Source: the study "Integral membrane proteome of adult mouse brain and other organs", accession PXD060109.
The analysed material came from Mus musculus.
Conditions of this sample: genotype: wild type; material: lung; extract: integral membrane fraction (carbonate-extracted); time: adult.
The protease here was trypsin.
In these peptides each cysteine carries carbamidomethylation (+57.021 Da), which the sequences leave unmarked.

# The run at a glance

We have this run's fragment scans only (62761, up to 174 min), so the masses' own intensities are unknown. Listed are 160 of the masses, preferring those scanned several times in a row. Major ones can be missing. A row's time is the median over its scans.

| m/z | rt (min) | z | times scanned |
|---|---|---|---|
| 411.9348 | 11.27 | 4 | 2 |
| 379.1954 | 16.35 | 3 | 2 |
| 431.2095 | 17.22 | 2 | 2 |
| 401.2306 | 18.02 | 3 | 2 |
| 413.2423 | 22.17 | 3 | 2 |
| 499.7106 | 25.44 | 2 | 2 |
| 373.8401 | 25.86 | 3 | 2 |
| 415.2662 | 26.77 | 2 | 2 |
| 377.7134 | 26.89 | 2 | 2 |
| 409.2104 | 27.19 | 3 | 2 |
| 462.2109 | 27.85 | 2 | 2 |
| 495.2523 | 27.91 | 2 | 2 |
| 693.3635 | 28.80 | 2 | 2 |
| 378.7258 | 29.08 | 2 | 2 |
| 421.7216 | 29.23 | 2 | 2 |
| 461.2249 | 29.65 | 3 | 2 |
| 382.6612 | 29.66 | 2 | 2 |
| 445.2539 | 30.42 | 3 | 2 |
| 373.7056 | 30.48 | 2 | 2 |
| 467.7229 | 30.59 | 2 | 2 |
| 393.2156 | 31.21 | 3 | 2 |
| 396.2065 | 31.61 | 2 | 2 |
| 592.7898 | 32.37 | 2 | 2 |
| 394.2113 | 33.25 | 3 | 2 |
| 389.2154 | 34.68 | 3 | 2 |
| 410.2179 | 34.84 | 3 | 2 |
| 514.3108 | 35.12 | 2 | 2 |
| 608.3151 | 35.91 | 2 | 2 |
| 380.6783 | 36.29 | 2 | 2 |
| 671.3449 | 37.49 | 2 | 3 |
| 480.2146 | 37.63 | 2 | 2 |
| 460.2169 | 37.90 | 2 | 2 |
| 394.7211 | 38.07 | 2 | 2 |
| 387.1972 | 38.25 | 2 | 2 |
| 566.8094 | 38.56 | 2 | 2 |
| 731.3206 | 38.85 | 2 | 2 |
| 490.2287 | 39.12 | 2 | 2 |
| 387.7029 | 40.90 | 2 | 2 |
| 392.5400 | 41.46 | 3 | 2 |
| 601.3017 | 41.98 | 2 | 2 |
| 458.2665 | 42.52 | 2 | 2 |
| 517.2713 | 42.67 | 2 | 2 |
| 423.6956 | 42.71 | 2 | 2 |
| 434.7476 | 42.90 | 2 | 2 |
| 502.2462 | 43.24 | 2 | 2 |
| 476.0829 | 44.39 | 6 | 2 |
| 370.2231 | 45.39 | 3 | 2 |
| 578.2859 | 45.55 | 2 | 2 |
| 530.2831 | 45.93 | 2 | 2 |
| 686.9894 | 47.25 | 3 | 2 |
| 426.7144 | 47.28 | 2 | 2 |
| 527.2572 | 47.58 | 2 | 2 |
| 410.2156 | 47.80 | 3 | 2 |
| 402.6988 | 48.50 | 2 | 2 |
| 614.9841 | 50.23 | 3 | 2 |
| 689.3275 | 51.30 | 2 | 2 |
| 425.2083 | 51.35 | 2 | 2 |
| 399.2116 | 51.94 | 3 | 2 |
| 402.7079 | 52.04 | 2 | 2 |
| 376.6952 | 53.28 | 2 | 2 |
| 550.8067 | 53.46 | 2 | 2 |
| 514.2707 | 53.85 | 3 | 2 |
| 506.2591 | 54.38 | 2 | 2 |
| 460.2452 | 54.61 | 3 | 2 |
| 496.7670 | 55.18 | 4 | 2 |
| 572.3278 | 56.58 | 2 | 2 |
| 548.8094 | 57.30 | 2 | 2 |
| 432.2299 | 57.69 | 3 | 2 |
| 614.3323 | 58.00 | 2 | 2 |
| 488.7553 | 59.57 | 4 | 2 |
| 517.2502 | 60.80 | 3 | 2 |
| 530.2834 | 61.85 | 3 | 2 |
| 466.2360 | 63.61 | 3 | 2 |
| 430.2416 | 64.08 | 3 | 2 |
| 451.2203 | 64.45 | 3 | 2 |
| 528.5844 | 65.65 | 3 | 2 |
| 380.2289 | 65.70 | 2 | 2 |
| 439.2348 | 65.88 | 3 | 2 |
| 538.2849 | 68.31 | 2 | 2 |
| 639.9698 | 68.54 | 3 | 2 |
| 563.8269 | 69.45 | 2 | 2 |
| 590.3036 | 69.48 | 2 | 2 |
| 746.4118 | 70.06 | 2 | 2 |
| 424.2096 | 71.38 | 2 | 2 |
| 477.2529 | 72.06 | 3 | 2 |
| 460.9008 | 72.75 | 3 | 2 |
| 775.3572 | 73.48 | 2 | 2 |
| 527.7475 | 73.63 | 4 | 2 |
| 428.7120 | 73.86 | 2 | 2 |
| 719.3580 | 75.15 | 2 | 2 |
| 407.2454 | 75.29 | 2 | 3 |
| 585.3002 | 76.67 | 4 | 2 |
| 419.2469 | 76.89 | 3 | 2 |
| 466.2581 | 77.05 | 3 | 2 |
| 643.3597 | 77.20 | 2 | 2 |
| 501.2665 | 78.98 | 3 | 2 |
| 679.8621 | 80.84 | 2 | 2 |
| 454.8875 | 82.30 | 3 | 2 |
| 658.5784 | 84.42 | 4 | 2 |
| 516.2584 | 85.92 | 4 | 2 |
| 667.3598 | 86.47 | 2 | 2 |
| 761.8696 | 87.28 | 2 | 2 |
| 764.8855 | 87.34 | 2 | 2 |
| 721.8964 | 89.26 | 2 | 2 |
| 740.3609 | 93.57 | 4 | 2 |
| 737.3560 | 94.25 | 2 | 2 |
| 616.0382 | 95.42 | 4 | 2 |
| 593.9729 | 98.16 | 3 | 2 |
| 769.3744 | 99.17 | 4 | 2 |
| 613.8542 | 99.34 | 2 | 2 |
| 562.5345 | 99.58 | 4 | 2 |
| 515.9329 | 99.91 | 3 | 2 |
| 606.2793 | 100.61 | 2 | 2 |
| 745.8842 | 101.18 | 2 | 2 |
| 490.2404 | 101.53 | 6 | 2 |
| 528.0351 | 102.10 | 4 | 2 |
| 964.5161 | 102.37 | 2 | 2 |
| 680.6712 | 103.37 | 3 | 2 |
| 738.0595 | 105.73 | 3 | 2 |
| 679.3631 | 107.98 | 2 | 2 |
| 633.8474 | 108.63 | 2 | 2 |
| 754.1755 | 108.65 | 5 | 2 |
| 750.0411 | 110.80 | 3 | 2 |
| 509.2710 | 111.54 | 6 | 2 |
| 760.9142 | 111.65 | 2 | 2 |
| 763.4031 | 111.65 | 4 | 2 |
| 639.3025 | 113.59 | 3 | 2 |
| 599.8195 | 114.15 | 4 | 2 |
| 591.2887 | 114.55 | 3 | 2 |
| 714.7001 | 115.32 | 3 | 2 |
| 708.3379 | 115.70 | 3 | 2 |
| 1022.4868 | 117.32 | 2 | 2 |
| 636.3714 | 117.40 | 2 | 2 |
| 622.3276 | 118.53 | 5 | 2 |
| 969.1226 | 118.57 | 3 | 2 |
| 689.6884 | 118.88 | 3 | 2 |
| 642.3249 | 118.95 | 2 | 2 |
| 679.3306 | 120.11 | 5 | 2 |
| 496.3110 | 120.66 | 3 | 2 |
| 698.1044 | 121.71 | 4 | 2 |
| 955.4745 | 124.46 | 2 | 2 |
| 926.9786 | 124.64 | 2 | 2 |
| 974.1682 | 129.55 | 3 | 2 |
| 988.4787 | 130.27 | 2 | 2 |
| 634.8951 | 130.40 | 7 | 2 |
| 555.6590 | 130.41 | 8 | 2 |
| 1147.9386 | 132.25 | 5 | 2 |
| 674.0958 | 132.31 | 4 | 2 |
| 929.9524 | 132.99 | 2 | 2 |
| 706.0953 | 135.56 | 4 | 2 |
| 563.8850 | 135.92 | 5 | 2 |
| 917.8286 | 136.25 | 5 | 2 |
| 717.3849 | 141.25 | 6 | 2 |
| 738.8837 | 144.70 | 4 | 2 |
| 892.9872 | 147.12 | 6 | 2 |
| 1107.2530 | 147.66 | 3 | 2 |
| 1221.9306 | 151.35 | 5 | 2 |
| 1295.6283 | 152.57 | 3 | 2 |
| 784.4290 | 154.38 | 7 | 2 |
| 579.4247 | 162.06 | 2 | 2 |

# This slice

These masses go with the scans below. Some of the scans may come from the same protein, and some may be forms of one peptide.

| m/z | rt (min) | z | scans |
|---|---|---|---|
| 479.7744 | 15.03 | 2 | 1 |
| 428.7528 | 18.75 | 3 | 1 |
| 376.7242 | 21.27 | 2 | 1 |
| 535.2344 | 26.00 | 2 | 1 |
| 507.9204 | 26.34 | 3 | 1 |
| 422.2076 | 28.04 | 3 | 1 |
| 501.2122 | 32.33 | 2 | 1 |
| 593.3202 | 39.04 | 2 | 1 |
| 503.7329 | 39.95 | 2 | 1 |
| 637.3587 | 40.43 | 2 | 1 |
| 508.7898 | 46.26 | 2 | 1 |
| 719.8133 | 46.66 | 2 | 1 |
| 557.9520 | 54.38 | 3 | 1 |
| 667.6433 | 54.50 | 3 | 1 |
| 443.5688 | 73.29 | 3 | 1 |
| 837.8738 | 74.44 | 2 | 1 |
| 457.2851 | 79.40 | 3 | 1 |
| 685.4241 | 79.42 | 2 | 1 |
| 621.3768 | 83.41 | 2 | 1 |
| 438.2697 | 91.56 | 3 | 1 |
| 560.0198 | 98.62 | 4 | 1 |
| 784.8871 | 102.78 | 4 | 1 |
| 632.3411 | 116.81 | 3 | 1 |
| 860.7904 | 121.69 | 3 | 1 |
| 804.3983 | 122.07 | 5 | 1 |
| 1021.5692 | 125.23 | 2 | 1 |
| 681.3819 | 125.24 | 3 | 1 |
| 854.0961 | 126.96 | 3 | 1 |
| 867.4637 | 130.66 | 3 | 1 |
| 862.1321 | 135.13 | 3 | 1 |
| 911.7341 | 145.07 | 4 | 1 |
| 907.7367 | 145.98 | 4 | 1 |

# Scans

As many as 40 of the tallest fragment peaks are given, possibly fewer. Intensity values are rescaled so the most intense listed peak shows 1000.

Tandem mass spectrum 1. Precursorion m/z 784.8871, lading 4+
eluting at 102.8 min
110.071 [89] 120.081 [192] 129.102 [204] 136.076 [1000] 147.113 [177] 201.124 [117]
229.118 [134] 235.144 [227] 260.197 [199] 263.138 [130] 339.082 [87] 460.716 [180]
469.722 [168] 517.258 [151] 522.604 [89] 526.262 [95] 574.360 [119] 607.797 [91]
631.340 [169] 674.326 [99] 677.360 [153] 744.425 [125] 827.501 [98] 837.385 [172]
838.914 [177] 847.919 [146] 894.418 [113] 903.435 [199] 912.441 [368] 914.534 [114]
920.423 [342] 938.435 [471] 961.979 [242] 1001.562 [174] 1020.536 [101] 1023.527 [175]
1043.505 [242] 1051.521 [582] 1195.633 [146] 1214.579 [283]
Assignments: 110.071 (imm(H)) | 120.081 (imm(F)) | 129.102 (y1-H2O) | 136.076 (imm(Y)) | 147.113 (y1) | 201.124 (int VE-CO) | 229.118 (int VE) | 235.144 (int YV-CO) | 260.197 (y2) | 263.138 (int YV) | 460.716 (b8-H2O++) | 469.722 (b8++) | 517.258 (b9-H2O++) | 522.604 (y17+++) | 526.262 (b9++) | 574.360 (y6) | 607.797 (b10++) | 674.326 (b6) | 677.360 (y15++) | 827.501 (y9) | 837.385 (b7) | 838.914 (y18-H2O++) | 847.919 (y18++) | 903.435 (y19-H2O++) | 912.441 (y19++) | 914.534 (y10) | 920.423 (b8-H2O) | 938.435 (b8) | 961.979 (y20++) | 1001.562 (y11) | 1023.527 (a9) | 1043.505 (y21++) | 1051.521 (b9) | 1195.633 (y13) | 1214.579 (b10)
Proposed peptide: ADRPSFYTIYVEEPDSAGHSSGPVSAGVIK (0.99)
Source protein: Ectonucleotide pyrophosphatase/phosphodiesterase family member 3 (Enpp3, Q6DYE8)

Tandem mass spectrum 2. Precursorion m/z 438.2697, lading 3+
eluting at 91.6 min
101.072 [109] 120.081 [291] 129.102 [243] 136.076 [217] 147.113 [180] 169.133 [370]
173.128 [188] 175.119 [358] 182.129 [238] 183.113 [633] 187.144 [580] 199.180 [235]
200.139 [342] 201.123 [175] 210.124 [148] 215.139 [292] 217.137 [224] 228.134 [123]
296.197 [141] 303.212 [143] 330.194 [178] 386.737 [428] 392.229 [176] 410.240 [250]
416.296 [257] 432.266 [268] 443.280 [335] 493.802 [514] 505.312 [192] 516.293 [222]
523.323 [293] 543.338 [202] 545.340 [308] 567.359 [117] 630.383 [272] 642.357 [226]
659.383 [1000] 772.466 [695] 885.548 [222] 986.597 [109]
Assignments: 101.072 (a1) | 173.128 (int VT-CO) | 175.119 (y1) | 183.113 (int VT-H2O) | 187.144 (int TL-CO) | 200.139 (a2) | 201.123 (int VT) | 210.124 (b2-H2O) | 215.139 (int TL) | 228.134 (b2) | 303.212 (y2) | 330.194 (y5++) | 386.737 (y6++) | 410.240 (b4-H2O) | 416.296 (y3) | 432.266 (parent-H2O+++) | 443.280 (y7++) | 493.802 (y8++) | 523.323 (b5-H2O) | 543.338 (y9++) | 545.340 (y4) | 642.357 (y5-NH3) | 659.383 (y5) | 772.466 (y6) | 885.548 (y7) | 986.597 (y8)
Proposed peptide: QVVTLLNELKR (0.99)
Source protein: 3-ketoacyl-CoA thiolase A, peroxisomal (Acaa1a, Q921H8) (or a close relative)

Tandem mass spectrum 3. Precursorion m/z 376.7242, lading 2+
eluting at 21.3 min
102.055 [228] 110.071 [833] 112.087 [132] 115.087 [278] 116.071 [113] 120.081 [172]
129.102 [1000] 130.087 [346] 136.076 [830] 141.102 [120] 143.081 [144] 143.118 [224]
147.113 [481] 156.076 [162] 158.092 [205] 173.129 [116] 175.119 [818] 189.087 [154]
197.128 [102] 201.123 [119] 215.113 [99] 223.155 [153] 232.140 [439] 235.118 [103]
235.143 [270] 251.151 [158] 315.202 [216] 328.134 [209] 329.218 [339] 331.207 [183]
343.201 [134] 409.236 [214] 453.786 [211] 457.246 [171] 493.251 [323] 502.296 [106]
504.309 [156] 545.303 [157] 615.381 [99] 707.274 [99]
Assignments: 110.071 (imm(H)) | 129.102 (y1-H2O) | 130.087 (y1-NH3) | 147.113 (y1) | 223.155 (a2) | 251.151 (b2) | 493.251 (b5) | 502.296 (y5) | 615.381 (y6)
Proposed peptide: HLGNAIK (0.98)
Source protein: Nuclear pore complex protein Nup88 (Nup88, Q8CEC0)

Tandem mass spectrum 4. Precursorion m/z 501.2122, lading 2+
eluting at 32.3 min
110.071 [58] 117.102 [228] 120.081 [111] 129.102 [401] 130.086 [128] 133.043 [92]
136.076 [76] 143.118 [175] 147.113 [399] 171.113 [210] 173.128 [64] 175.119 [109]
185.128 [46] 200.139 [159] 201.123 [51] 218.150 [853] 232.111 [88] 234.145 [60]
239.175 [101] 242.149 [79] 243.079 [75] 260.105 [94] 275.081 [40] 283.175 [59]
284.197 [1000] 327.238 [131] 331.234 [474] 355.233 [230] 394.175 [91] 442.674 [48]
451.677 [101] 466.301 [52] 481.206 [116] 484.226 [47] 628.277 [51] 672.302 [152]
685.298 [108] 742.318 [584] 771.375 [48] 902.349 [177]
Assignments: 120.081 (imm(F)) | 129.102 (y1-H2O) | 130.086 (y1-NH3) | 133.043 (imm(C(cam))) | 147.113 (y1) | 232.111 (a2) | 234.145 (y2) | 260.105 (b2) | 275.081 (int CGG) | 394.175 (y3) | 442.674 (y8-H2O++) | 451.677 (y8++) | 481.206 (y4) | 628.277 (y5) | 685.298 (y6) | 742.318 (y7) | 902.349 (y8)
Proposed peptide: VCGGFSCSK (0.99)
Source protein: Tetraspanin-13 (Tspan13, Q9D8C2)

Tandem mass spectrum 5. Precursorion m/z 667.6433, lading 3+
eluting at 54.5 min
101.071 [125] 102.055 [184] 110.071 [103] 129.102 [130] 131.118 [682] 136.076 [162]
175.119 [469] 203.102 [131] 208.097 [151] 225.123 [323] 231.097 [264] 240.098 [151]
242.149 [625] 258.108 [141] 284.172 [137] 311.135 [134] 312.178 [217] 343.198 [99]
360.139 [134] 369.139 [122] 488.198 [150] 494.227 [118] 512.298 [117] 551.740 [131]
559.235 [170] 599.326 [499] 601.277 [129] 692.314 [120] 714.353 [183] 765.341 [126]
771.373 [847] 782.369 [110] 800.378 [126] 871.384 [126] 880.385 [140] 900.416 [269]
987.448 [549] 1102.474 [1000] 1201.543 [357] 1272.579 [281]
Assignments: 101.071 (imm(Q)) | 102.055 (imm(E)) | 110.071 (imm(H)) | 175.119 (y1) | 203.102 (int TE-CO) | 225.123 (b2-NH3) | 231.097 (int TE) | 240.098 (int EQ-H2O) | 242.149 (b2) | 258.108 (int EQ) | 312.178 (y2) | 343.198 (b3) | 360.139 (int TEE) | 488.198 (int QTEE) | 494.227 (y9++) | 512.298 (y4) | 551.740 (y10++) | 599.326 (y5) | 601.277 (b5) | 692.314 (y13-NH3++) | 714.353 (y6) | 765.341 (y14++) | 771.373 (y7) | 782.369 (b7-H2O) | 800.378 (b7) | 871.384 (y16-H2O++) | 880.385 (y16++) | 900.416 (y8) | 987.448 (y9) | 1102.474 (y10) | 1201.543 (y11) | 1272.579 (y12)
Proposed peptide: LQTEEQAVDSEGDSSLHR (0.99)
Source protein: Endosomal/lysosomal proton channel TMEM175 (Tmem175, Q9CXY1)

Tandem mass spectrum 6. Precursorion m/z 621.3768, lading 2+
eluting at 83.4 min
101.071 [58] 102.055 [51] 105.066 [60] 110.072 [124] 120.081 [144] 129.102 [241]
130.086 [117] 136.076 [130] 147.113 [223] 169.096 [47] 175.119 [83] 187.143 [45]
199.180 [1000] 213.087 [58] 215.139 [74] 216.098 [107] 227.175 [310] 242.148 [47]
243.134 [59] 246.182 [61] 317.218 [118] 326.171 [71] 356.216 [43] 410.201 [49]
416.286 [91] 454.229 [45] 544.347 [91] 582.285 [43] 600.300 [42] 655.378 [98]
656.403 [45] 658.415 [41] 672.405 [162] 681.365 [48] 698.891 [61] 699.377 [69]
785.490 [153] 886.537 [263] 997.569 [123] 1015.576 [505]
Assignments: 101.071 (imm(Q)) | 102.055 (imm(E)) | 129.102 (y1-H2O) | 130.086 (y1-NH3) | 147.113 (y1) | 187.143 (int TL-CO) | 199.180 (a2) | 215.139 (int TL) | 227.175 (b2) | 242.148 (int LQ) | 243.134 (int IE) | 246.182 (y2) | 317.218 (y3) | 356.216 (b3) | 416.286 (y4) | 544.347 (y5) | 655.378 (y6-NH3) | 672.405 (y6) | 785.490 (y7) | 886.537 (y8) | 997.569 (y9-H2O) | 1015.576 (y9)
Proposed peptide: LIETLQQVAVK (0.99)
Source protein: C-type lectin domain family 1 member A (Clec1a, Q8BWY2)

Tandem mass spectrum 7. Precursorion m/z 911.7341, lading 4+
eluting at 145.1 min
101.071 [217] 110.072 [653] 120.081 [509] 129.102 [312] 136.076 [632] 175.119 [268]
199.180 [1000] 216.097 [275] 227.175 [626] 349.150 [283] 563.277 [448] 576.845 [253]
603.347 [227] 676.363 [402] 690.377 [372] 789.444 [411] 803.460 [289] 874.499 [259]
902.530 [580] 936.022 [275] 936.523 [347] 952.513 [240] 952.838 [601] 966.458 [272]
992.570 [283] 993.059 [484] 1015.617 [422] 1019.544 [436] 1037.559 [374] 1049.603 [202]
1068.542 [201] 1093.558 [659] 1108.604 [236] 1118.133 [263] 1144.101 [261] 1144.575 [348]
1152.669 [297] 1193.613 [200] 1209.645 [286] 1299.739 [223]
Assignments: 101.071 (imm(Q)) | 110.072 (imm(H)) | 120.081 (imm(F)) | 129.102 (y1-H2O) | 136.076 (imm(Y)) | 199.180 (a2) | 216.097 (int TN) | 227.175 (b2) | 563.277 (y6) | 576.845 (y11++) | 676.363 (y7) | 789.444 (y8) | 902.530 (y9) | 936.022 (y19++) | 936.523 (y19++ 13C) | 952.513 (b26+++) | 992.570 (y20++) | 1015.617 (y10) | 1152.669 (y11) | 1299.739 (y12)
Proposed peptide: LLTNM(+15.99)TVTNDYQHLLSGSVAGLFHLLLLGNGSTK (0.90)
Source protein: Armadillo repeat-containing protein 10 (Armc10, Q9D0L7)
Likely also present: AIVNTYM(+15.99)SLAACVITAYALSSLVER, charge 3, m/z 911.47; its peaks: 175.119 (y1) | 603.347 (y5) | 690.377 (y6) | 803.460 (y7) | 874.499 (y8) | 1037.559 (y9) | 1108.604 (y10) | 1209.645 (y11)

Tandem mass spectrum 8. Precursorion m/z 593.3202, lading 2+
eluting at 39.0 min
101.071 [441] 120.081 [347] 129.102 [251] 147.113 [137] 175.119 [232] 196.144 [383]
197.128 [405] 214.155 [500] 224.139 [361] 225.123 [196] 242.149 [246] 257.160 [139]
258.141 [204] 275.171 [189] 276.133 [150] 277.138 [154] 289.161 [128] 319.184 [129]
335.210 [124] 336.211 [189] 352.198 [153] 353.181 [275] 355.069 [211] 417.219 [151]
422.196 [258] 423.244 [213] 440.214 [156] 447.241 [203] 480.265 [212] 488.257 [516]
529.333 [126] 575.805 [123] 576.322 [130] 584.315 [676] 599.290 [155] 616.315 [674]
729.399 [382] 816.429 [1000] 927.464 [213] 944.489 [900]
Assignments: 101.071 (a1) | 175.119 (y1) | 214.155 (a2) | 224.139 (b2-H2O) | 225.123 (b2-NH3) | 242.149 (b2) | 289.161 (y2) | 352.198 (b3-H2O) | 353.181 (b3-NH3) | 417.219 (y3) | 440.214 (b4-NH3) | 488.257 (y4) | 584.315 (parent-H2O++) | 599.290 (y5-NH3) | 616.315 (y5) | 729.399 (y6) | 816.429 (y7) | 927.464 (y8-NH3) | 944.489 (y8)
Proposed peptide: QLQSLQAQNR (0.99)
Source protein: C-type lectin domain family 1 member A (Clec1a, Q8BWY2)

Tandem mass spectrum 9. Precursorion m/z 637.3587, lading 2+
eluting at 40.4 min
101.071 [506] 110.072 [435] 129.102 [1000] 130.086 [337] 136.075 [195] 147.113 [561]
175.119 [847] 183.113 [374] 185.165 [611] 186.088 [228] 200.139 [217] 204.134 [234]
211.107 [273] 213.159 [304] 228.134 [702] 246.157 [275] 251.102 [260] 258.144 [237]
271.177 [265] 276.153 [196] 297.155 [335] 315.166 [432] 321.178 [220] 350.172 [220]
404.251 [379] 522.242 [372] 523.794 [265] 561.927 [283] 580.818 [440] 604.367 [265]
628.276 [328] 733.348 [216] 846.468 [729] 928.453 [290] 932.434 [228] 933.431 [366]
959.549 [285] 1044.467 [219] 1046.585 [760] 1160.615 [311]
Assignments: 101.071 (imm(Q)) | 129.102 (y1-H2O) | 130.086 (y1-NH3) | 147.113 (y1) | 200.139 (a2) | 211.107 (b2-NH3) | 228.134 (b2) | 258.144 (y2-H2O) | 276.153 (y2) | 297.155 (b3-H2O) | 315.166 (b3) | 404.251 (y3) | 523.794 (y9++) | 580.818 (y10++) | 604.367 (y5) | 846.468 (y7) | 959.549 (y8) | 1046.585 (y9) | 1160.615 (y10)
Proposed peptide: INSLNQSIKEK (0.99)
Source protein: Armadillo repeat-containing protein 10 (Armc10, Q9D0L7)

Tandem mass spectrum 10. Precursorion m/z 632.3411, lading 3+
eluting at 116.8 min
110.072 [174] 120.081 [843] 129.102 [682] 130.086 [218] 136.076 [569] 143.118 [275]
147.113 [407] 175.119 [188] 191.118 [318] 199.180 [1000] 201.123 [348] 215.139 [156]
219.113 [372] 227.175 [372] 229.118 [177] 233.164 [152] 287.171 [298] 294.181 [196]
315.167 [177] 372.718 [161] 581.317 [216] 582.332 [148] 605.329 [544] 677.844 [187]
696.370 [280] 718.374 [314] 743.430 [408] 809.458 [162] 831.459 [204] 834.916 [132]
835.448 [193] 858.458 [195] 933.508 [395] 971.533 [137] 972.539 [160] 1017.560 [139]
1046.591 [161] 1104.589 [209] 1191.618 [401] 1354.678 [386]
Assignments: 110.072 (imm(H)) | 120.081 (imm(F)) | 129.102 (y1-H2O) | 130.086 (y1-NH3) | 136.076 (imm(Y)) | 147.113 (y1) | 199.180 (a2) | 227.175 (b2) | 294.181 (y2) | 315.167 (int LGSG) | 581.317 (y5) | 677.844 (y12++) | 718.374 (y6) | 831.459 (y7) | 834.916 (y16++) | 1017.560 (y9) | 1104.589 (y10) | 1191.618 (y11) | 1354.678 (y12)
Proposed peptide: ILGSGIYSSSVLHGMVFK (0.99)
Source protein: T-complex protein 1 subunit theta (Cct8, P42932)

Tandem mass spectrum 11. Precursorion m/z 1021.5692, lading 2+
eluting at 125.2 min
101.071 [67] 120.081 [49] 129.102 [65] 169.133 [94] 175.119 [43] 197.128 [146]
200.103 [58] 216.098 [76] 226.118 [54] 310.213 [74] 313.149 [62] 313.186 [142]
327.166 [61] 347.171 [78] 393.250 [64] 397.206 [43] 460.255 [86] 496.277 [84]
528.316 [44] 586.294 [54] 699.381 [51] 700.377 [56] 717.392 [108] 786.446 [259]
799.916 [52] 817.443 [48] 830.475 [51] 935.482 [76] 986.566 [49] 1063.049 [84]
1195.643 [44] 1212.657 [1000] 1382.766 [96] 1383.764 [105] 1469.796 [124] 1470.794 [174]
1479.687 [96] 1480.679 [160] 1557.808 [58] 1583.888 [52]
Assignments: 101.071 (imm(Q)) | 120.081 (imm(F)) | 169.133 (int VP-CO) | 175.119 (y1) | 197.128 (int VP) | 200.103 (int AQ) | 310.213 (int VPL) | 313.186 (b3) | 347.171 (int AQF) | 397.206 (int GIPE) | 460.255 (b4) | 699.381 (b7-H2O) | 717.392 (b7) | 786.446 (y7) | 830.475 (b8) | 986.566 (y9) | 1212.657 (y11) | 1382.766 (y13) | 1383.764 (y13 13C) | 1469.796 (y14) | 1470.794 (y14 13C)
Proposed peptide: IAQFLSGIPETVPLSTVNR (0.99)
Source protein: 3-ketoacyl-CoA thiolase A, peroxisomal (Acaa1a, Q921H8) (or a close relative)

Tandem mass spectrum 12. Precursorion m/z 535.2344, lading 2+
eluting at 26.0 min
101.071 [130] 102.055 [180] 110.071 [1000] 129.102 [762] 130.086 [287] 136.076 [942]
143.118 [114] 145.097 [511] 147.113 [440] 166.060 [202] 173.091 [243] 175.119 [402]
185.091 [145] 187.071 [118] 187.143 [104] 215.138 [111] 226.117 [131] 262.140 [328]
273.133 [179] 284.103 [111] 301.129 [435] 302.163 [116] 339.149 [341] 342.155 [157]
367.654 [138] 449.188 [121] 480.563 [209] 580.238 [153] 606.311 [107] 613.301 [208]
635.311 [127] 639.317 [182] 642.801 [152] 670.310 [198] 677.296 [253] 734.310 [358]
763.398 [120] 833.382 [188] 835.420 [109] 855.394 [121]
Assignments: 129.102 (y1-H2O) | 130.086 (y1-NH3) | 136.076 (imm(Y)) | 145.097 (a2) | 147.113 (y1) | 173.091 (b2) | 262.140 (y2) | 339.149 (y6++) | 367.654 (y7++) | 449.188 (y8++) | 580.238 (y5) | 670.310 (y7-CH4SO) | 677.296 (y6) | 734.310 (y7) | 833.382 (y8-CH4SO)
Proposed peptide: TAYGPNGM(+15.99)N(+0.98)K (0.80); TAYGPN(+0.98)GM(+15.99)NK (0.10); TAYGP(+15.99)NGMN(+0.98)K (0.05)
Localization is not certain.
Source protein: T-complex protein 1 subunit theta (Cct8, P42932)

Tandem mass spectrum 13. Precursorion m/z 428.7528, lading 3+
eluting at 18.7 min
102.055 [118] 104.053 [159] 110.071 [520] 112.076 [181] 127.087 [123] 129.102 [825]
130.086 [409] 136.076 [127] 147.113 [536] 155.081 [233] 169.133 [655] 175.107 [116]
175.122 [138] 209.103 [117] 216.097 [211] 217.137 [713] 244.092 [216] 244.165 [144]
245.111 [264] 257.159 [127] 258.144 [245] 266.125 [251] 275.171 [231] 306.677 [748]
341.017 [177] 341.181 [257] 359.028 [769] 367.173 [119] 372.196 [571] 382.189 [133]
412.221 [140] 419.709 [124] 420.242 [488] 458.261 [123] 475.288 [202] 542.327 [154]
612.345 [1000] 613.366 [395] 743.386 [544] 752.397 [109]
Assignments: none
Proposed peptide: none found

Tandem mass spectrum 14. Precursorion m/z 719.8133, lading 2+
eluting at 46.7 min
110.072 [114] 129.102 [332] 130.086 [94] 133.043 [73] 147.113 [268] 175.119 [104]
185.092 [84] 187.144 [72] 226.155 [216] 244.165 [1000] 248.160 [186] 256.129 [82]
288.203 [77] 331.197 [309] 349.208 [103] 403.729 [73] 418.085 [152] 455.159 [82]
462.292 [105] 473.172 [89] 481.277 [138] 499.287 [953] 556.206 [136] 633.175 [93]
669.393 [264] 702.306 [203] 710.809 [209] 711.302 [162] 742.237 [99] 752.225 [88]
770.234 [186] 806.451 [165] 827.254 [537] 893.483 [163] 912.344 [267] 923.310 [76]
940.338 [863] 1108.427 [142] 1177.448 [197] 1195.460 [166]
Assignments: none
Proposed peptide: no confident match

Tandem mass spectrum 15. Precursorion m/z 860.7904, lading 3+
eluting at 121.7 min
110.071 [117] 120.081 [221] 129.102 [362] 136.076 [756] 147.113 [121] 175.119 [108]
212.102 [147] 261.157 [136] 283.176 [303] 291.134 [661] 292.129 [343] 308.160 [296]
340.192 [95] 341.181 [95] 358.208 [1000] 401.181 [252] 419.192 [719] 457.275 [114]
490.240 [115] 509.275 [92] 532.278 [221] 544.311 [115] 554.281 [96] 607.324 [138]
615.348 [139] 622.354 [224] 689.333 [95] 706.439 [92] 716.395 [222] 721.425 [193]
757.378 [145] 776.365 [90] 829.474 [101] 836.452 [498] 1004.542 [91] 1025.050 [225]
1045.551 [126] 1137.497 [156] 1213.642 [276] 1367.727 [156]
Assignments: none
Proposed peptide: none found

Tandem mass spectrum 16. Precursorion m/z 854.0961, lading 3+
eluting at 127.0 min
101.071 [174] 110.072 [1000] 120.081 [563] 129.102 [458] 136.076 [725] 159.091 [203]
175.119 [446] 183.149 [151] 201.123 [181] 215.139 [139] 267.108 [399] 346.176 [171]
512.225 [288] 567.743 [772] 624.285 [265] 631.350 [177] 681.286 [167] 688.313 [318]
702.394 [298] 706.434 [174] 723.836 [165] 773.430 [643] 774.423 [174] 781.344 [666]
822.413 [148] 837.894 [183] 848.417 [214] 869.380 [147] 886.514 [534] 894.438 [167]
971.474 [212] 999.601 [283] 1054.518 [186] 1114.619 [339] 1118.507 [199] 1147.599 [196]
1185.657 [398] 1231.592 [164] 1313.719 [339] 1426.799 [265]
Assignments: 101.071 (imm(Q)) | 110.072 (imm(H)) | 175.119 (y1) | 267.108 (b2) | 567.743 (b10++) | 624.285 (b11++) | 631.350 (y5) | 681.286 (b6) | 688.313 (b12++) | 702.394 (y6) | 723.836 (b13++) | 773.430 (y7) | 781.344 (b14++) | 837.894 (b15++) | 848.417 (parent-NH3+++) | 869.380 (b8) | 886.514 (y8) | 894.438 (b16++) | 999.601 (y9) | 1114.619 (y10) | 1147.599 (y21++) | 1185.657 (y11) | 1313.719 (y12) | 1426.799 (y13)
Proposed peptide: HEEGLDTSHQLQADILAATQNLR (0.99)
Source protein: Transmembrane protein 119 (Tmem119, Q8R138)

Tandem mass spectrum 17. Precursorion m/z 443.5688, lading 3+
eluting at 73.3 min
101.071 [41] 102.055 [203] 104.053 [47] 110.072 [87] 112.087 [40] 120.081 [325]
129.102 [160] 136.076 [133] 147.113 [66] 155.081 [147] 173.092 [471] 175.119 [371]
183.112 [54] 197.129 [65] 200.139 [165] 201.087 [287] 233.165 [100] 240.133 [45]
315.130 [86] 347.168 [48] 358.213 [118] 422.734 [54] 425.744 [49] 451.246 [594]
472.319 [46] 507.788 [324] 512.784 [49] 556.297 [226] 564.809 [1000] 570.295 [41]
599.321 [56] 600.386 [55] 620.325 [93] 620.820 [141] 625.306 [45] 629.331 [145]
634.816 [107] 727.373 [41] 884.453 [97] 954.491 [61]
Assignments: 102.055 (imm(E)) | 112.087 (imm(R-NH3)) | 173.092 (a2) | 175.119 (y1) | 201.087 (b2) | 315.130 (b3) | 347.168 (y3) | 358.213 (y6++) | 422.734 (y7++) | 451.246 (y8++) | 507.788 (y9++) | 556.297 (y10-NH3++) | 564.809 (y10++) | 599.321 (y5-NH3) | 620.325 (y11-H2O++) | 620.820 (y11-NH3++) | 629.331 (y11++) | 884.453 (y8-NH3)
Proposed peptide: AENLGEVLRGDR (0.99)
Source protein: Transmembrane 9 superfamily member 4 (Tm9sf4, Q8BH24)

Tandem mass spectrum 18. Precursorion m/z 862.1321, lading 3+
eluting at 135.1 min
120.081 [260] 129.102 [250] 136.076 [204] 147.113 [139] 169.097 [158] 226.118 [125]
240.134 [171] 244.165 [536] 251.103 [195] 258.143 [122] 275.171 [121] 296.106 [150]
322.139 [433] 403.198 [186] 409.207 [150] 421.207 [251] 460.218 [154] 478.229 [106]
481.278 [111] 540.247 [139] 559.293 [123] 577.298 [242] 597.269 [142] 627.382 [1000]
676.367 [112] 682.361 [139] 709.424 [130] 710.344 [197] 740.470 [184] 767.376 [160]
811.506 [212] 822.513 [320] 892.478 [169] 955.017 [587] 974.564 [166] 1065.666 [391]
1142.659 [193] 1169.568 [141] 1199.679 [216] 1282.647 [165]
Assignments: 129.102 (y1-H2O) | 136.076 (imm(Y)) | 147.113 (y1) | 169.097 (int PA) | 226.118 (int GPA) | 240.134 (int PAA) | 251.103 (b2) | 258.143 (y2-NH3) | 275.171 (y2) | 322.139 (b3) | 403.198 (b4-H2O) | 409.207 (int VPPD) | 421.207 (b4) | 481.278 (int PAALQ) | 540.247 (int PPDVM) | 559.293 (b6-H2O) | 577.298 (b6) | 597.269 (int PPDVMG) | 627.382 (y6) | 676.367 (b7) | 740.470 (y7) | 811.506 (y8) | 955.017 (y19++) | 974.564 (y9) | 1142.659 (y11) | 1199.679 (y12)
Proposed peptide: SYAVVGVPPDVMGIGPAYAIPAALQK (0.95)
Source protein: 3-ketoacyl-CoA thiolase A, peroxisomal (Acaa1a, Q921H8) (or a close relative)

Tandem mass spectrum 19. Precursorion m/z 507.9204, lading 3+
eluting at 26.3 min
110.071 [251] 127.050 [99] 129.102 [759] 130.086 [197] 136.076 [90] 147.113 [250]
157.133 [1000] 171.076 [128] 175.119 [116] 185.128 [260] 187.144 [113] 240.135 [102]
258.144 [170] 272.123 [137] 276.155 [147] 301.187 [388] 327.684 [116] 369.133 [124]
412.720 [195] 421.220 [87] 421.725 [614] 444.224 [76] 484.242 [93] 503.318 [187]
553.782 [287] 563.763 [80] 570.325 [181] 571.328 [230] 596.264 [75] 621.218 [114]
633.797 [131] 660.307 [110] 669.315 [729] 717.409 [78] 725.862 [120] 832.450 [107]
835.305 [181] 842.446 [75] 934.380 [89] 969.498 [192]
Assignments: 110.071 (imm(H)) | 129.102 (y1-H2O) | 130.086 (y1-NH3) | 147.113 (y1) | 157.133 (a2) | 185.128 (b2) | 258.144 (y2-H2O) | 276.155 (y2) | 369.133 (int ACH) | 484.242 (y12+++) | 503.318 (y4) | 553.782 (y9++) | 633.797 (y10++) | 660.307 (y11-H2O++) | 669.315 (y11++) | 717.409 (y6) | 725.862 (y12++) | 969.498 (y8)
Proposed peptide: ALACHHDVDVKEK (0.99)
Source protein: Armadillo repeat-containing protein 10 (Armc10, Q9D0L7)

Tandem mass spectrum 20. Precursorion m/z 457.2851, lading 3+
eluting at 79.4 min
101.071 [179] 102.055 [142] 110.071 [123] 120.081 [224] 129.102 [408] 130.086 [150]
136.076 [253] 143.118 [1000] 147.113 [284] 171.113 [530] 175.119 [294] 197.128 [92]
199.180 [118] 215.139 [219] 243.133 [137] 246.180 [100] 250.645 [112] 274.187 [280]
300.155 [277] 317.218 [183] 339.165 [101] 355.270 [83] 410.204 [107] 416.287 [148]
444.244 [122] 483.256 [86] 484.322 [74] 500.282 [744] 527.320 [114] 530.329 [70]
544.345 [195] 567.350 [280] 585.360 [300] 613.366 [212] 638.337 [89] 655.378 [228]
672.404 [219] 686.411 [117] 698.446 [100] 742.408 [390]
Compared with scan 6, the neutral mass is about 128.09 Da heavier. Shared peaks include scan 6's y1, y2, y3, y4, y5 and y6. Moved by the same mass: that scan's b2 to 355.270 (b3 here).
Assignments: 101.071 (imm(Q)) | 102.055 (imm(E)) | 129.102 (y1-H2O) | 130.086 (y1-NH3) | 147.113 (y1) | 246.180 (y2) | 317.218 (y3) | 355.270 (b3) | 416.287 (y4) | 527.320 (b9++) | 544.345 (y5) | 567.350 (b5-H2O) | 585.360 (b5) | 655.378 (y6-NH3) | 672.404 (y6) | 698.446 (b6)
Proposed peptide: KLIETLQQVAVK (0.99)
Source protein: C-type lectin domain family 1 member A (Clec1a, Q8BWY2)

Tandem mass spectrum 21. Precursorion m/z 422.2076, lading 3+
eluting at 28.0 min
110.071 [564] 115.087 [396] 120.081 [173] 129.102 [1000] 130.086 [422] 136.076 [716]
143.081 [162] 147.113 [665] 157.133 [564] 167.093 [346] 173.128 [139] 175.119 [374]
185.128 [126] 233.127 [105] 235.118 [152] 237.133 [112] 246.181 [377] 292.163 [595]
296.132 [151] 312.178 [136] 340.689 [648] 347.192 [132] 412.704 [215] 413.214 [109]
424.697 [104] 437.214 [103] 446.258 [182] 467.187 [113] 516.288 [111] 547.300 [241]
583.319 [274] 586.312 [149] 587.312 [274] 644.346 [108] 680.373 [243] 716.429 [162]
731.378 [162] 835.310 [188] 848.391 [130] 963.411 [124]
Against scan 19, this peptide measures about 257.14 Da lighter. Recurring here: scan 19's b2 and y1. Moved by the same mass: scan 19's y4 to 246.181 (y2 here).
Assignments: 110.071 (imm(H)) | 129.102 (y1-H2O) | 130.086 (y1-NH3) | 147.113 (y1) | 157.133 (a2) | 185.128 (b2) | 246.181 (y2) | 467.187 (int HDVD)
Proposed peptide: ALACHHDVDVK (0.90)
Source protein: Armadillo repeat-containing protein 10 (Armc10, Q9D0L7)

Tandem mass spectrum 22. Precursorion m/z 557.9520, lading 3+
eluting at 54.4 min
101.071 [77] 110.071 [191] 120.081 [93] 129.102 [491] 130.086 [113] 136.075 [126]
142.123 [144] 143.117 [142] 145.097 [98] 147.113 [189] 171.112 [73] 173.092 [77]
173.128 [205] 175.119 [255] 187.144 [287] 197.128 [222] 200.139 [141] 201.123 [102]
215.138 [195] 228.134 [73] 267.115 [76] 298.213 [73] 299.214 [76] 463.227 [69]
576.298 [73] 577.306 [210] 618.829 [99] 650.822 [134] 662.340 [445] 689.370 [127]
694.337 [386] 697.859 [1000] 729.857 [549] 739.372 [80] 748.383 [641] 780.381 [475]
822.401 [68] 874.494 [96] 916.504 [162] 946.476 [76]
Assignments: none
Proposed peptide: none found

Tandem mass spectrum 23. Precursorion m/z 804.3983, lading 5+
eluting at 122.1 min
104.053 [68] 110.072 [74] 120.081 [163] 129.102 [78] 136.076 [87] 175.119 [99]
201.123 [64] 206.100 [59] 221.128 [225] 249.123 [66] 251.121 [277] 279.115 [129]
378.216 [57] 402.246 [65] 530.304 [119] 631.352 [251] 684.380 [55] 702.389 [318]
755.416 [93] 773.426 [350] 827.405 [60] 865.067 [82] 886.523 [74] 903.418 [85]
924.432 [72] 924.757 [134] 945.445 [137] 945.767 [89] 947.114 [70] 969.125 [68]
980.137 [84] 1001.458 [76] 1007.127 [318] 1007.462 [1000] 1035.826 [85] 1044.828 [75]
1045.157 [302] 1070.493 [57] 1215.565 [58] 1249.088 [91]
Compared with scan 16, the neutral mass is about 1457.69 Da heavier. Shared peaks include scan 16's y1, y5, y6 and y7.
Assignments: 110.072 (imm(H)) | 120.081 (imm(F)) | 175.119 (y1) | 221.128 (a2) | 249.123 (b2) | 378.216 (y7-H2O++) | 402.246 (y3) | 530.304 (y4) | 631.352 (y5) | 684.380 (y6-H2O) | 702.389 (y6) | 755.416 (y7-H2O) | 773.426 (y7) | 1007.127 (b27+++) | 1007.462 (b27+++ 13C) | 1044.828 (b28+++) | 1215.565 (b11)
Proposed peptide: TFSEVPDRAPDSRHEEGLDTSHQLQADILAATQNLR (0.90)
Source protein: Transmembrane protein 119 (Tmem119, Q8R138)

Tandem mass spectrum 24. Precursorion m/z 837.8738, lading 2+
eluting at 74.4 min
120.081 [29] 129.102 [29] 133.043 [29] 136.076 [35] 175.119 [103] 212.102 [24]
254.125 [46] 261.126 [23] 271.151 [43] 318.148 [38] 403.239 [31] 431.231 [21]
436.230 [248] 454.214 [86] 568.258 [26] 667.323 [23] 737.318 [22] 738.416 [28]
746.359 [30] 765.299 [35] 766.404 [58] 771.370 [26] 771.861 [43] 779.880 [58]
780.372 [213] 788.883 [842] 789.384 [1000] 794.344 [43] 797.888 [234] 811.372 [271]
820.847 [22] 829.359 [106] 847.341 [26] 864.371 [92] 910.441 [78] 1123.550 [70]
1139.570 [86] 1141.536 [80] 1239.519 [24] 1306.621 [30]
Assignments: none
Proposed peptide: none found

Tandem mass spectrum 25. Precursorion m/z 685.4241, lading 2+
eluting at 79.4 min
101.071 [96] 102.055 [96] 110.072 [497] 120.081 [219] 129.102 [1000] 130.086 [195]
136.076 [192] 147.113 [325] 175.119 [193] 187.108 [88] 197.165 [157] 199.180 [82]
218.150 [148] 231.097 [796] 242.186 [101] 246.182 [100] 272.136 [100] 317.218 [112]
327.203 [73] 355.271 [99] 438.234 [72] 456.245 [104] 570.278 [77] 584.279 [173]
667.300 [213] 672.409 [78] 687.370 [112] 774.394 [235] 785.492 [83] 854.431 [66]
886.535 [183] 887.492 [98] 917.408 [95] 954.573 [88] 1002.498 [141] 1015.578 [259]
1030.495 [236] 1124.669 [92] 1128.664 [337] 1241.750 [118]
Same neutral mass as scan 20, in a different charge state and at about the same time. Recurring here: that scan's b3, y1, y2, y3 and y6.
Assignments: 101.071 (imm(Q)) | 102.055 (imm(E)) | 129.102 (y1-H2O) | 130.086 (y1-NH3) | 147.113 (y1) | 242.186 (b2) | 246.182 (y2) | 317.218 (y3) | 355.271 (b3) | 672.409 (y6) | 785.492 (y7) | 886.535 (y8) | 954.573 (b8) | 1015.578 (y9) | 1124.669 (b10) | 1128.664 (y10) | 1241.750 (y11)
Proposed peptide: KLIETLQQVAVK (0.99)
Source protein: C-type lectin domain family 1 member A (Clec1a, Q8BWY2)

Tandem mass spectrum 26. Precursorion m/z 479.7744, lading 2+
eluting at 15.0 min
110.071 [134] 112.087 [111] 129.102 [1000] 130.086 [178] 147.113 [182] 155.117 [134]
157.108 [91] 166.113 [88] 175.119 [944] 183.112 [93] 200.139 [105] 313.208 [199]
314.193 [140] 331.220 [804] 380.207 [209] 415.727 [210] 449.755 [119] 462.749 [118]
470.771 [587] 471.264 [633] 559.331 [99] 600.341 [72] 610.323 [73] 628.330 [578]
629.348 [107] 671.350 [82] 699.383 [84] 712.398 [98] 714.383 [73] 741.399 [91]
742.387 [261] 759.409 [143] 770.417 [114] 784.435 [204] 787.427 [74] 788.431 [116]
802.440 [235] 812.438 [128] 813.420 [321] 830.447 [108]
Assignments: 112.087 (imm(R-NH3)) | 157.108 (y1-H2O) | 175.119 (y1) | 183.112 (b2-NH3) | 200.139 (b2) | 313.208 (y2-H2O) | 314.193 (y2-NH3) | 331.220 (y2) | 380.207 (y6++) | 415.727 (y7++) | 470.771 (parent-H2O++) | 471.264 (parent-NH3++) | 559.331 (y4) | 610.323 (b6-H2O) | 628.330 (b6) | 671.350 (y5-NH3) | 741.399 (y6-H2O) | 742.387 (y6-NH3) | 759.409 (y6) | 784.435 (b7) | 812.438 (y7-H2O) | 813.420 (y7-NH3) | 830.447 (y7)
Proposed peptide: KAAELDRR (0.99)
Source protein: Secretory carrier-associated membrane protein 1 (Scamp1, Q8K021)

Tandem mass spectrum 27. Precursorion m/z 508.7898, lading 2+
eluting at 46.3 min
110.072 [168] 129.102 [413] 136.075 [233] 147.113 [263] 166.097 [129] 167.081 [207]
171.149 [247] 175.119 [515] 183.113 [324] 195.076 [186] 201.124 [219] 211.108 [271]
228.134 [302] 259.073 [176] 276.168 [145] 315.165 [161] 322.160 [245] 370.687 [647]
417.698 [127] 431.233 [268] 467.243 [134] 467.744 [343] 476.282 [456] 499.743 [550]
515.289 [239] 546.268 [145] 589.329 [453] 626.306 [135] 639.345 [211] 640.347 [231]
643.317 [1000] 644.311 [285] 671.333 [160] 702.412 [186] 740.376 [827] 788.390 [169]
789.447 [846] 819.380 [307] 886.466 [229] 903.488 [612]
Relative to scan 9, this peptide measures about 257.14 Da lighter. Shared peaks include scan 9's b2, b3 and y1. Moved by the same mass: scan 9's y7 to 589.329 (y5 here), y8 to 702.412 (y6 here), y9 to 789.447 (y7 here), y10 to 903.488 (y8 here).
Assignments: 129.102 (y1-H2O) | 147.113 (y1) | 211.108 (b2-NH3) | 228.134 (b2) | 315.165 (b3) | 589.329 (y5) | 702.412 (y6) | 789.447 (y7) | 886.466 (y8-NH3) | 903.488 (y8)
Proposed peptide: INSLNQSIK (0.99)
Source protein: Armadillo repeat-containing protein 10 (Armc10, Q9D0L7)

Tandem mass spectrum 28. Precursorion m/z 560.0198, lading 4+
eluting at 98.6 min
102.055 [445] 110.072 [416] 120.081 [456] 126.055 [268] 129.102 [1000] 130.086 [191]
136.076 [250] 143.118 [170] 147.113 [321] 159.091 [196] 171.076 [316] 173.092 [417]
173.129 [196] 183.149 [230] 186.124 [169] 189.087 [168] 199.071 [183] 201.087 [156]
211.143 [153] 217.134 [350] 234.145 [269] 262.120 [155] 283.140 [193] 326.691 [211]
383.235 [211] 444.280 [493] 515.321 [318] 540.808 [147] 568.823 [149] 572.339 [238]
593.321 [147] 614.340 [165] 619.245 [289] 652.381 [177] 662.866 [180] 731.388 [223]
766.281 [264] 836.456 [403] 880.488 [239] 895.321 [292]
Assignments: 102.055 (a1) | 110.072 (imm(H)) | 120.081 (imm(F)) | 129.102 (y1-H2O) | 130.086 (y1-NH3) | 147.113 (y1) | 183.149 (int PL-CO) | 189.087 (a2) | 199.071 (b2-H2O) | 211.143 (int PL) | 234.145 (y2) | 326.691 (y6++) | 383.235 (y7++) | 444.280 (y4) | 515.321 (y5) | 540.808 (y10++) | 614.340 (y11++) | 619.245 (b6-H2O) | 652.381 (y6) | 662.866 (y12++) | 766.281 (b7-H2O) | 880.488 (y8) | 895.321 (b8-H2O)
Proposed peptide: ESPAHDM(+15.99)EPFSIDLHAPLSK (0.99)
Source protein: Endosomal/lysosomal proton channel TMEM175 (Tmem175, Q9CXY1)

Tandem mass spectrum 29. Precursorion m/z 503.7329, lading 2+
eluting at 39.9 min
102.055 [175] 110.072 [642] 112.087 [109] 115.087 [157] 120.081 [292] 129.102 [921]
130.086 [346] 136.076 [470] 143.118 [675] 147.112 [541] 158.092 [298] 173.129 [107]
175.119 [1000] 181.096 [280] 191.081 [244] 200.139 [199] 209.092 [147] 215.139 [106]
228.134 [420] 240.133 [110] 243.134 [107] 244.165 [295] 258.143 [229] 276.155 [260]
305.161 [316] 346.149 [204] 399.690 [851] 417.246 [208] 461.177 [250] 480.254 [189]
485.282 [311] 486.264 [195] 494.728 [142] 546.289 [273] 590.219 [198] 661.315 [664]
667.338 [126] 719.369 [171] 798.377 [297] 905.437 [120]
Assignments: 102.055 (imm(E)) | 110.072 (imm(H)) | 112.087 (imm(R-NH3)) | 158.092 (y1-NH3) | 175.119 (y1) | 181.096 (a2) | 191.081 (b2-H2O) | 209.092 (b2) | 215.139 (int EL-CO) | 243.134 (int EL) | 346.149 (b3) | 399.690 (y6++) | 417.246 (y3) | 461.177 (b4) | 494.728 (parent-H2O++) | 546.289 (y4) | 590.219 (b5) | 661.315 (y5) | 798.377 (y6)
Proposed peptide: (-17.03)-QPHDELER (0.99)
Source protein: Endosomal/lysosomal proton channel TMEM175 (Tmem175, Q9CXY1)

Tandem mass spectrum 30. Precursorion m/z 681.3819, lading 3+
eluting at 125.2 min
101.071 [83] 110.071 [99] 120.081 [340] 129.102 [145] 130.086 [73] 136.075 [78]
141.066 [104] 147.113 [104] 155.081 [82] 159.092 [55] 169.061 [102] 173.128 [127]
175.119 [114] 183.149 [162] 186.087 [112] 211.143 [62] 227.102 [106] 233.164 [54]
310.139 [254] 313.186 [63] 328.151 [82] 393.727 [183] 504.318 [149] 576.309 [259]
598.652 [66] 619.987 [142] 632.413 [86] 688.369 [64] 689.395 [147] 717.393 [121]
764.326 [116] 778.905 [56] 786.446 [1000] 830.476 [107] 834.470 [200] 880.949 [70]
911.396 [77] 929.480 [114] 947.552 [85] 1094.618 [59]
The same neutral mass as scan 11, in a different charge state and at about the same time. The peaks in common include scan 11's b3, b7, b8, y1 and y7.
Assignments: 101.071 (imm(Q)) | 120.081 (imm(F)) | 175.119 (y1) | 183.149 (int IP-CO) | 211.143 (int IP) | 227.102 (int PE) | 310.139 (int PET-H2O) | 313.186 (b3) | 328.151 (int PET) | 393.727 (y7++) | 576.309 (y5) | 689.395 (y6) | 717.393 (b7) | 786.446 (y7) | 830.476 (b8)
Proposed peptide: IAQFLSGIPETVPLSTVNR (0.90)
Source protein: 3-ketoacyl-CoA thiolase A, peroxisomal (Acaa1a, Q921H8) (or a close relative)

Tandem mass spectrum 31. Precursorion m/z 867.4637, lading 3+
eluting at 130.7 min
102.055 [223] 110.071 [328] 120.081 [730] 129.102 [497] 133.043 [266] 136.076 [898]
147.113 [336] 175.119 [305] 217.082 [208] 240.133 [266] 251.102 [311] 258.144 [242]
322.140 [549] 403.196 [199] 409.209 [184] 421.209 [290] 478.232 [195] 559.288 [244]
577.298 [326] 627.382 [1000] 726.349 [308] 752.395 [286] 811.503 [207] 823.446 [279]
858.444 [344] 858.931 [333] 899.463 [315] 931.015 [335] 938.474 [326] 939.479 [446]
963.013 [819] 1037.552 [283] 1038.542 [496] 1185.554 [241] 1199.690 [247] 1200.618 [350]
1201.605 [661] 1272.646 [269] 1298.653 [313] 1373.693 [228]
Compared with scan 18, this peptide measures about 15.99 Da heavier. The peaks in common include scan 18's b2, b3, b4, b6, y1, y6 and y8. Shifted by that mass, divided by the ion's charge: scan 18's y19++ to 963.013.
Assignments: 129.102 (y1-H2O) | 136.076 (imm(Y)) | 147.113 (y1) | 240.133 (int PAA) | 251.102 (b2) | 258.144 (y2-NH3) | 322.140 (b3) | 403.196 (b4-H2O) | 409.209 (int VPPD) | 421.209 (b4) | 559.288 (b6-H2O) | 577.298 (b6) | 627.382 (y6) | 811.503 (y8) | 931.015 (y19-CH4SO++) | 963.013 (y19++)
Proposed peptide: SYAVVGVPPDVM(+15.99)GIGPAYAIPAALQK (0.90)
Source protein: 3-ketoacyl-CoA thiolase A, peroxisomal (Acaa1a, Q921H8) (or a close relative)

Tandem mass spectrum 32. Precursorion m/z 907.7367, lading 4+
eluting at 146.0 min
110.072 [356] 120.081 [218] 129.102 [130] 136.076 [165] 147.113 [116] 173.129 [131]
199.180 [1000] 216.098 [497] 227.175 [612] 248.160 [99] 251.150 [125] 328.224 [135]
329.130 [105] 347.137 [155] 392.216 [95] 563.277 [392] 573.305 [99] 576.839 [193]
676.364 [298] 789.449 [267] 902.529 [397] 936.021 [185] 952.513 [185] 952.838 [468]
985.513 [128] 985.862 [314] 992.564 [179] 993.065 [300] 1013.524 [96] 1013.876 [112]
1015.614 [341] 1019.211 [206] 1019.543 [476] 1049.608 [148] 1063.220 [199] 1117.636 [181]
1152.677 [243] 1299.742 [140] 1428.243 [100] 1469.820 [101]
Compared with scan 7, this peptide measures about 15.99 Da lighter. Recurring here: that scan's y8, y9, y10, y11, y11++, y12, y19++ and y20++.
Assignments: 110.072 (imm(H)) | 120.081 (imm(F)) | 129.102 (y1-H2O) | 136.076 (imm(Y)) | 147.113 (y1) | 199.180 (a2) | 216.098 (int TN) | 227.175 (b2) | 248.160 (y2) | 251.150 (int HL) | 328.224 (b3) | 329.130 (int TNM-H2O) | 347.137 (int TNM) | 392.216 (y4) | 563.277 (y6) | 573.305 (b5) | 576.839 (y11++) | 676.364 (y7) | 789.449 (y8) | 902.529 (y9) | 936.021 (y19++) | 952.513 (y27+++) | 952.838 (y27+++ 13C) | 992.564 (y20++) | 993.065 (y20++ 13C) | 1015.614 (y10) | 1019.211 (y29+++) | 1019.543 (y29+++ 13C) | 1117.636 (y22++) | 1152.677 (y11) | 1299.742 (y12) | 1428.243 (y27++)
Proposed peptide: LLTNMTVTNDYQHLLSGSVAGLFHLLLLGNGSTK (0.99)
Source protein: Armadillo repeat-containing protein 10 (Armc10, Q9D0L7)

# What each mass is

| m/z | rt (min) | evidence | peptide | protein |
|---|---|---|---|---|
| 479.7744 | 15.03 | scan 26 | KAAELDRR | Scamp1 |
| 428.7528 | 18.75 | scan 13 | not assigned | - |
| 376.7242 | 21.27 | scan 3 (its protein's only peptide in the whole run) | HLGNAIK | Nup88 (rests on one peptide) |
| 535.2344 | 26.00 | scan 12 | TAYGPNGM(+15.99)N(+0.98)K (site uncertain) | Cct8 |
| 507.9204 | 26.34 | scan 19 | ALACHHDVDVKEK | Armc10 |
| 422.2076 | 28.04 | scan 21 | ALACHHDVDVK | Armc10 |
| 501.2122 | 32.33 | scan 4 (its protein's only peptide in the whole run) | VCGGFSCSK | Tspan13 (rests on one peptide) |
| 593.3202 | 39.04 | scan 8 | QLQSLQAQNR | Clec1a |
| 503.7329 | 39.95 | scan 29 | (-17.03)-QPHDELER | Tmem175 |
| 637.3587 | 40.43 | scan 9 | INSLNQSIKEK | Armc10 |
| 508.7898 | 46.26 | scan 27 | INSLNQSIK | Armc10 |
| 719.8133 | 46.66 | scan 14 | not assigned | - |
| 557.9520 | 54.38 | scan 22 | not assigned | - |
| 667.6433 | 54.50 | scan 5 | LQTEEQAVDSEGDSSLHR | Tmem175 |
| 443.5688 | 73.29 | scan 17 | AENLGEVLRGDR | Tm9sf4 |
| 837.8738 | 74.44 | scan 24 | not assigned | - |
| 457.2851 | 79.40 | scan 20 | KLIETLQQVAVK | Clec1a |
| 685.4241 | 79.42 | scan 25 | KLIETLQQVAVK | Clec1a |
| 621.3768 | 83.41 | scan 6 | LIETLQQVAVK | Clec1a |
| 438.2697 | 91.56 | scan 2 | QVVTLLNELKR | Acaa1a (or a close relative) |
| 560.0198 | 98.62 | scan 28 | ESPAHDM(+15.99)EPFSIDLHAPLSK | Tmem175 |
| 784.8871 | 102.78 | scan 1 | ADRPSFYTIYVEEPDSAGHSSGPVSAGVIK | Enpp3 |
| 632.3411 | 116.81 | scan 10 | ILGSGIYSSSVLHGMVFK | Cct8 |
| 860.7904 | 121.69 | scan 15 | not assigned | - |
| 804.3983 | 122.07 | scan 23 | TFSEVPDRAPDSRHEEGLDTSHQLQADILAATQNLR | Tmem119 |
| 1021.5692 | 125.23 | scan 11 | IAQFLSGIPETVPLSTVNR | Acaa1a (or a close relative) |
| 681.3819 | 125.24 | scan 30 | IAQFLSGIPETVPLSTVNR | Acaa1a (or a close relative) |
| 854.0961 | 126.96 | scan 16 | HEEGLDTSHQLQADILAATQNLR | Tmem119 |
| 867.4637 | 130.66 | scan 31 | SYAVVGVPPDVM(+15.99)GIGPAYAIPAALQK | Acaa1a (or a close relative) |
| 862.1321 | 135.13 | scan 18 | SYAVVGVPPDVMGIGPAYAIPAALQK | Acaa1a (or a close relative) |
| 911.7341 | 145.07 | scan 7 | LLTNM(+15.99)TVTNDYQHLLSGSVAGLFHLLLLGNGSTK | Armc10 |
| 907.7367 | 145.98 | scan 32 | LLTNMTVTNDYQHLLSGSVAGLFHLLLLGNGSTK | Armc10 |

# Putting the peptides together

- Scans 2, 11, 18, 30 and 31: 3 peptides of 3-ketoacyl-CoA thiolase A, peroxisomal (Acaa1a, Q921H8). These scans cover residues 103-121, 306-331 and 386-396 of its 424 residues. Each could also come from a close relative.
- Scans 5, 28 and 29: 3 peptides of Endosomal/lysosomal proton channel TMEM175 (Tmem175, Q9CXY1). These scans cover residues 4-21, 236-255 and 365-372 of its 499 residues.
- Scans 6, 8, 20 and 25: 3 peptides of C-type lectin domain family 1 member A (Clec1a, Q8BWY2). These scans cover residues 98-119 of its 269 residues.
- Scans 7, 9, 19, 21, 27 and 32: 5 peptides of Armadillo repeat-containing protein 10 (Armc10, Q9D0L7). These scans cover residues 110-120, 165-198 and 286-298 of its 306 residues.
- Scans 10 and 12: 2 peptides of T-complex protein 1 subunit theta (Cct8, P42932). These scans cover residues 45-54 and 207-224 of its 548 residues.
- Scans 16 and 23: 2 peptides of Transmembrane protein 119 (Tmem119, Q8R138). These scans cover residues 144-179 of its 280 residues.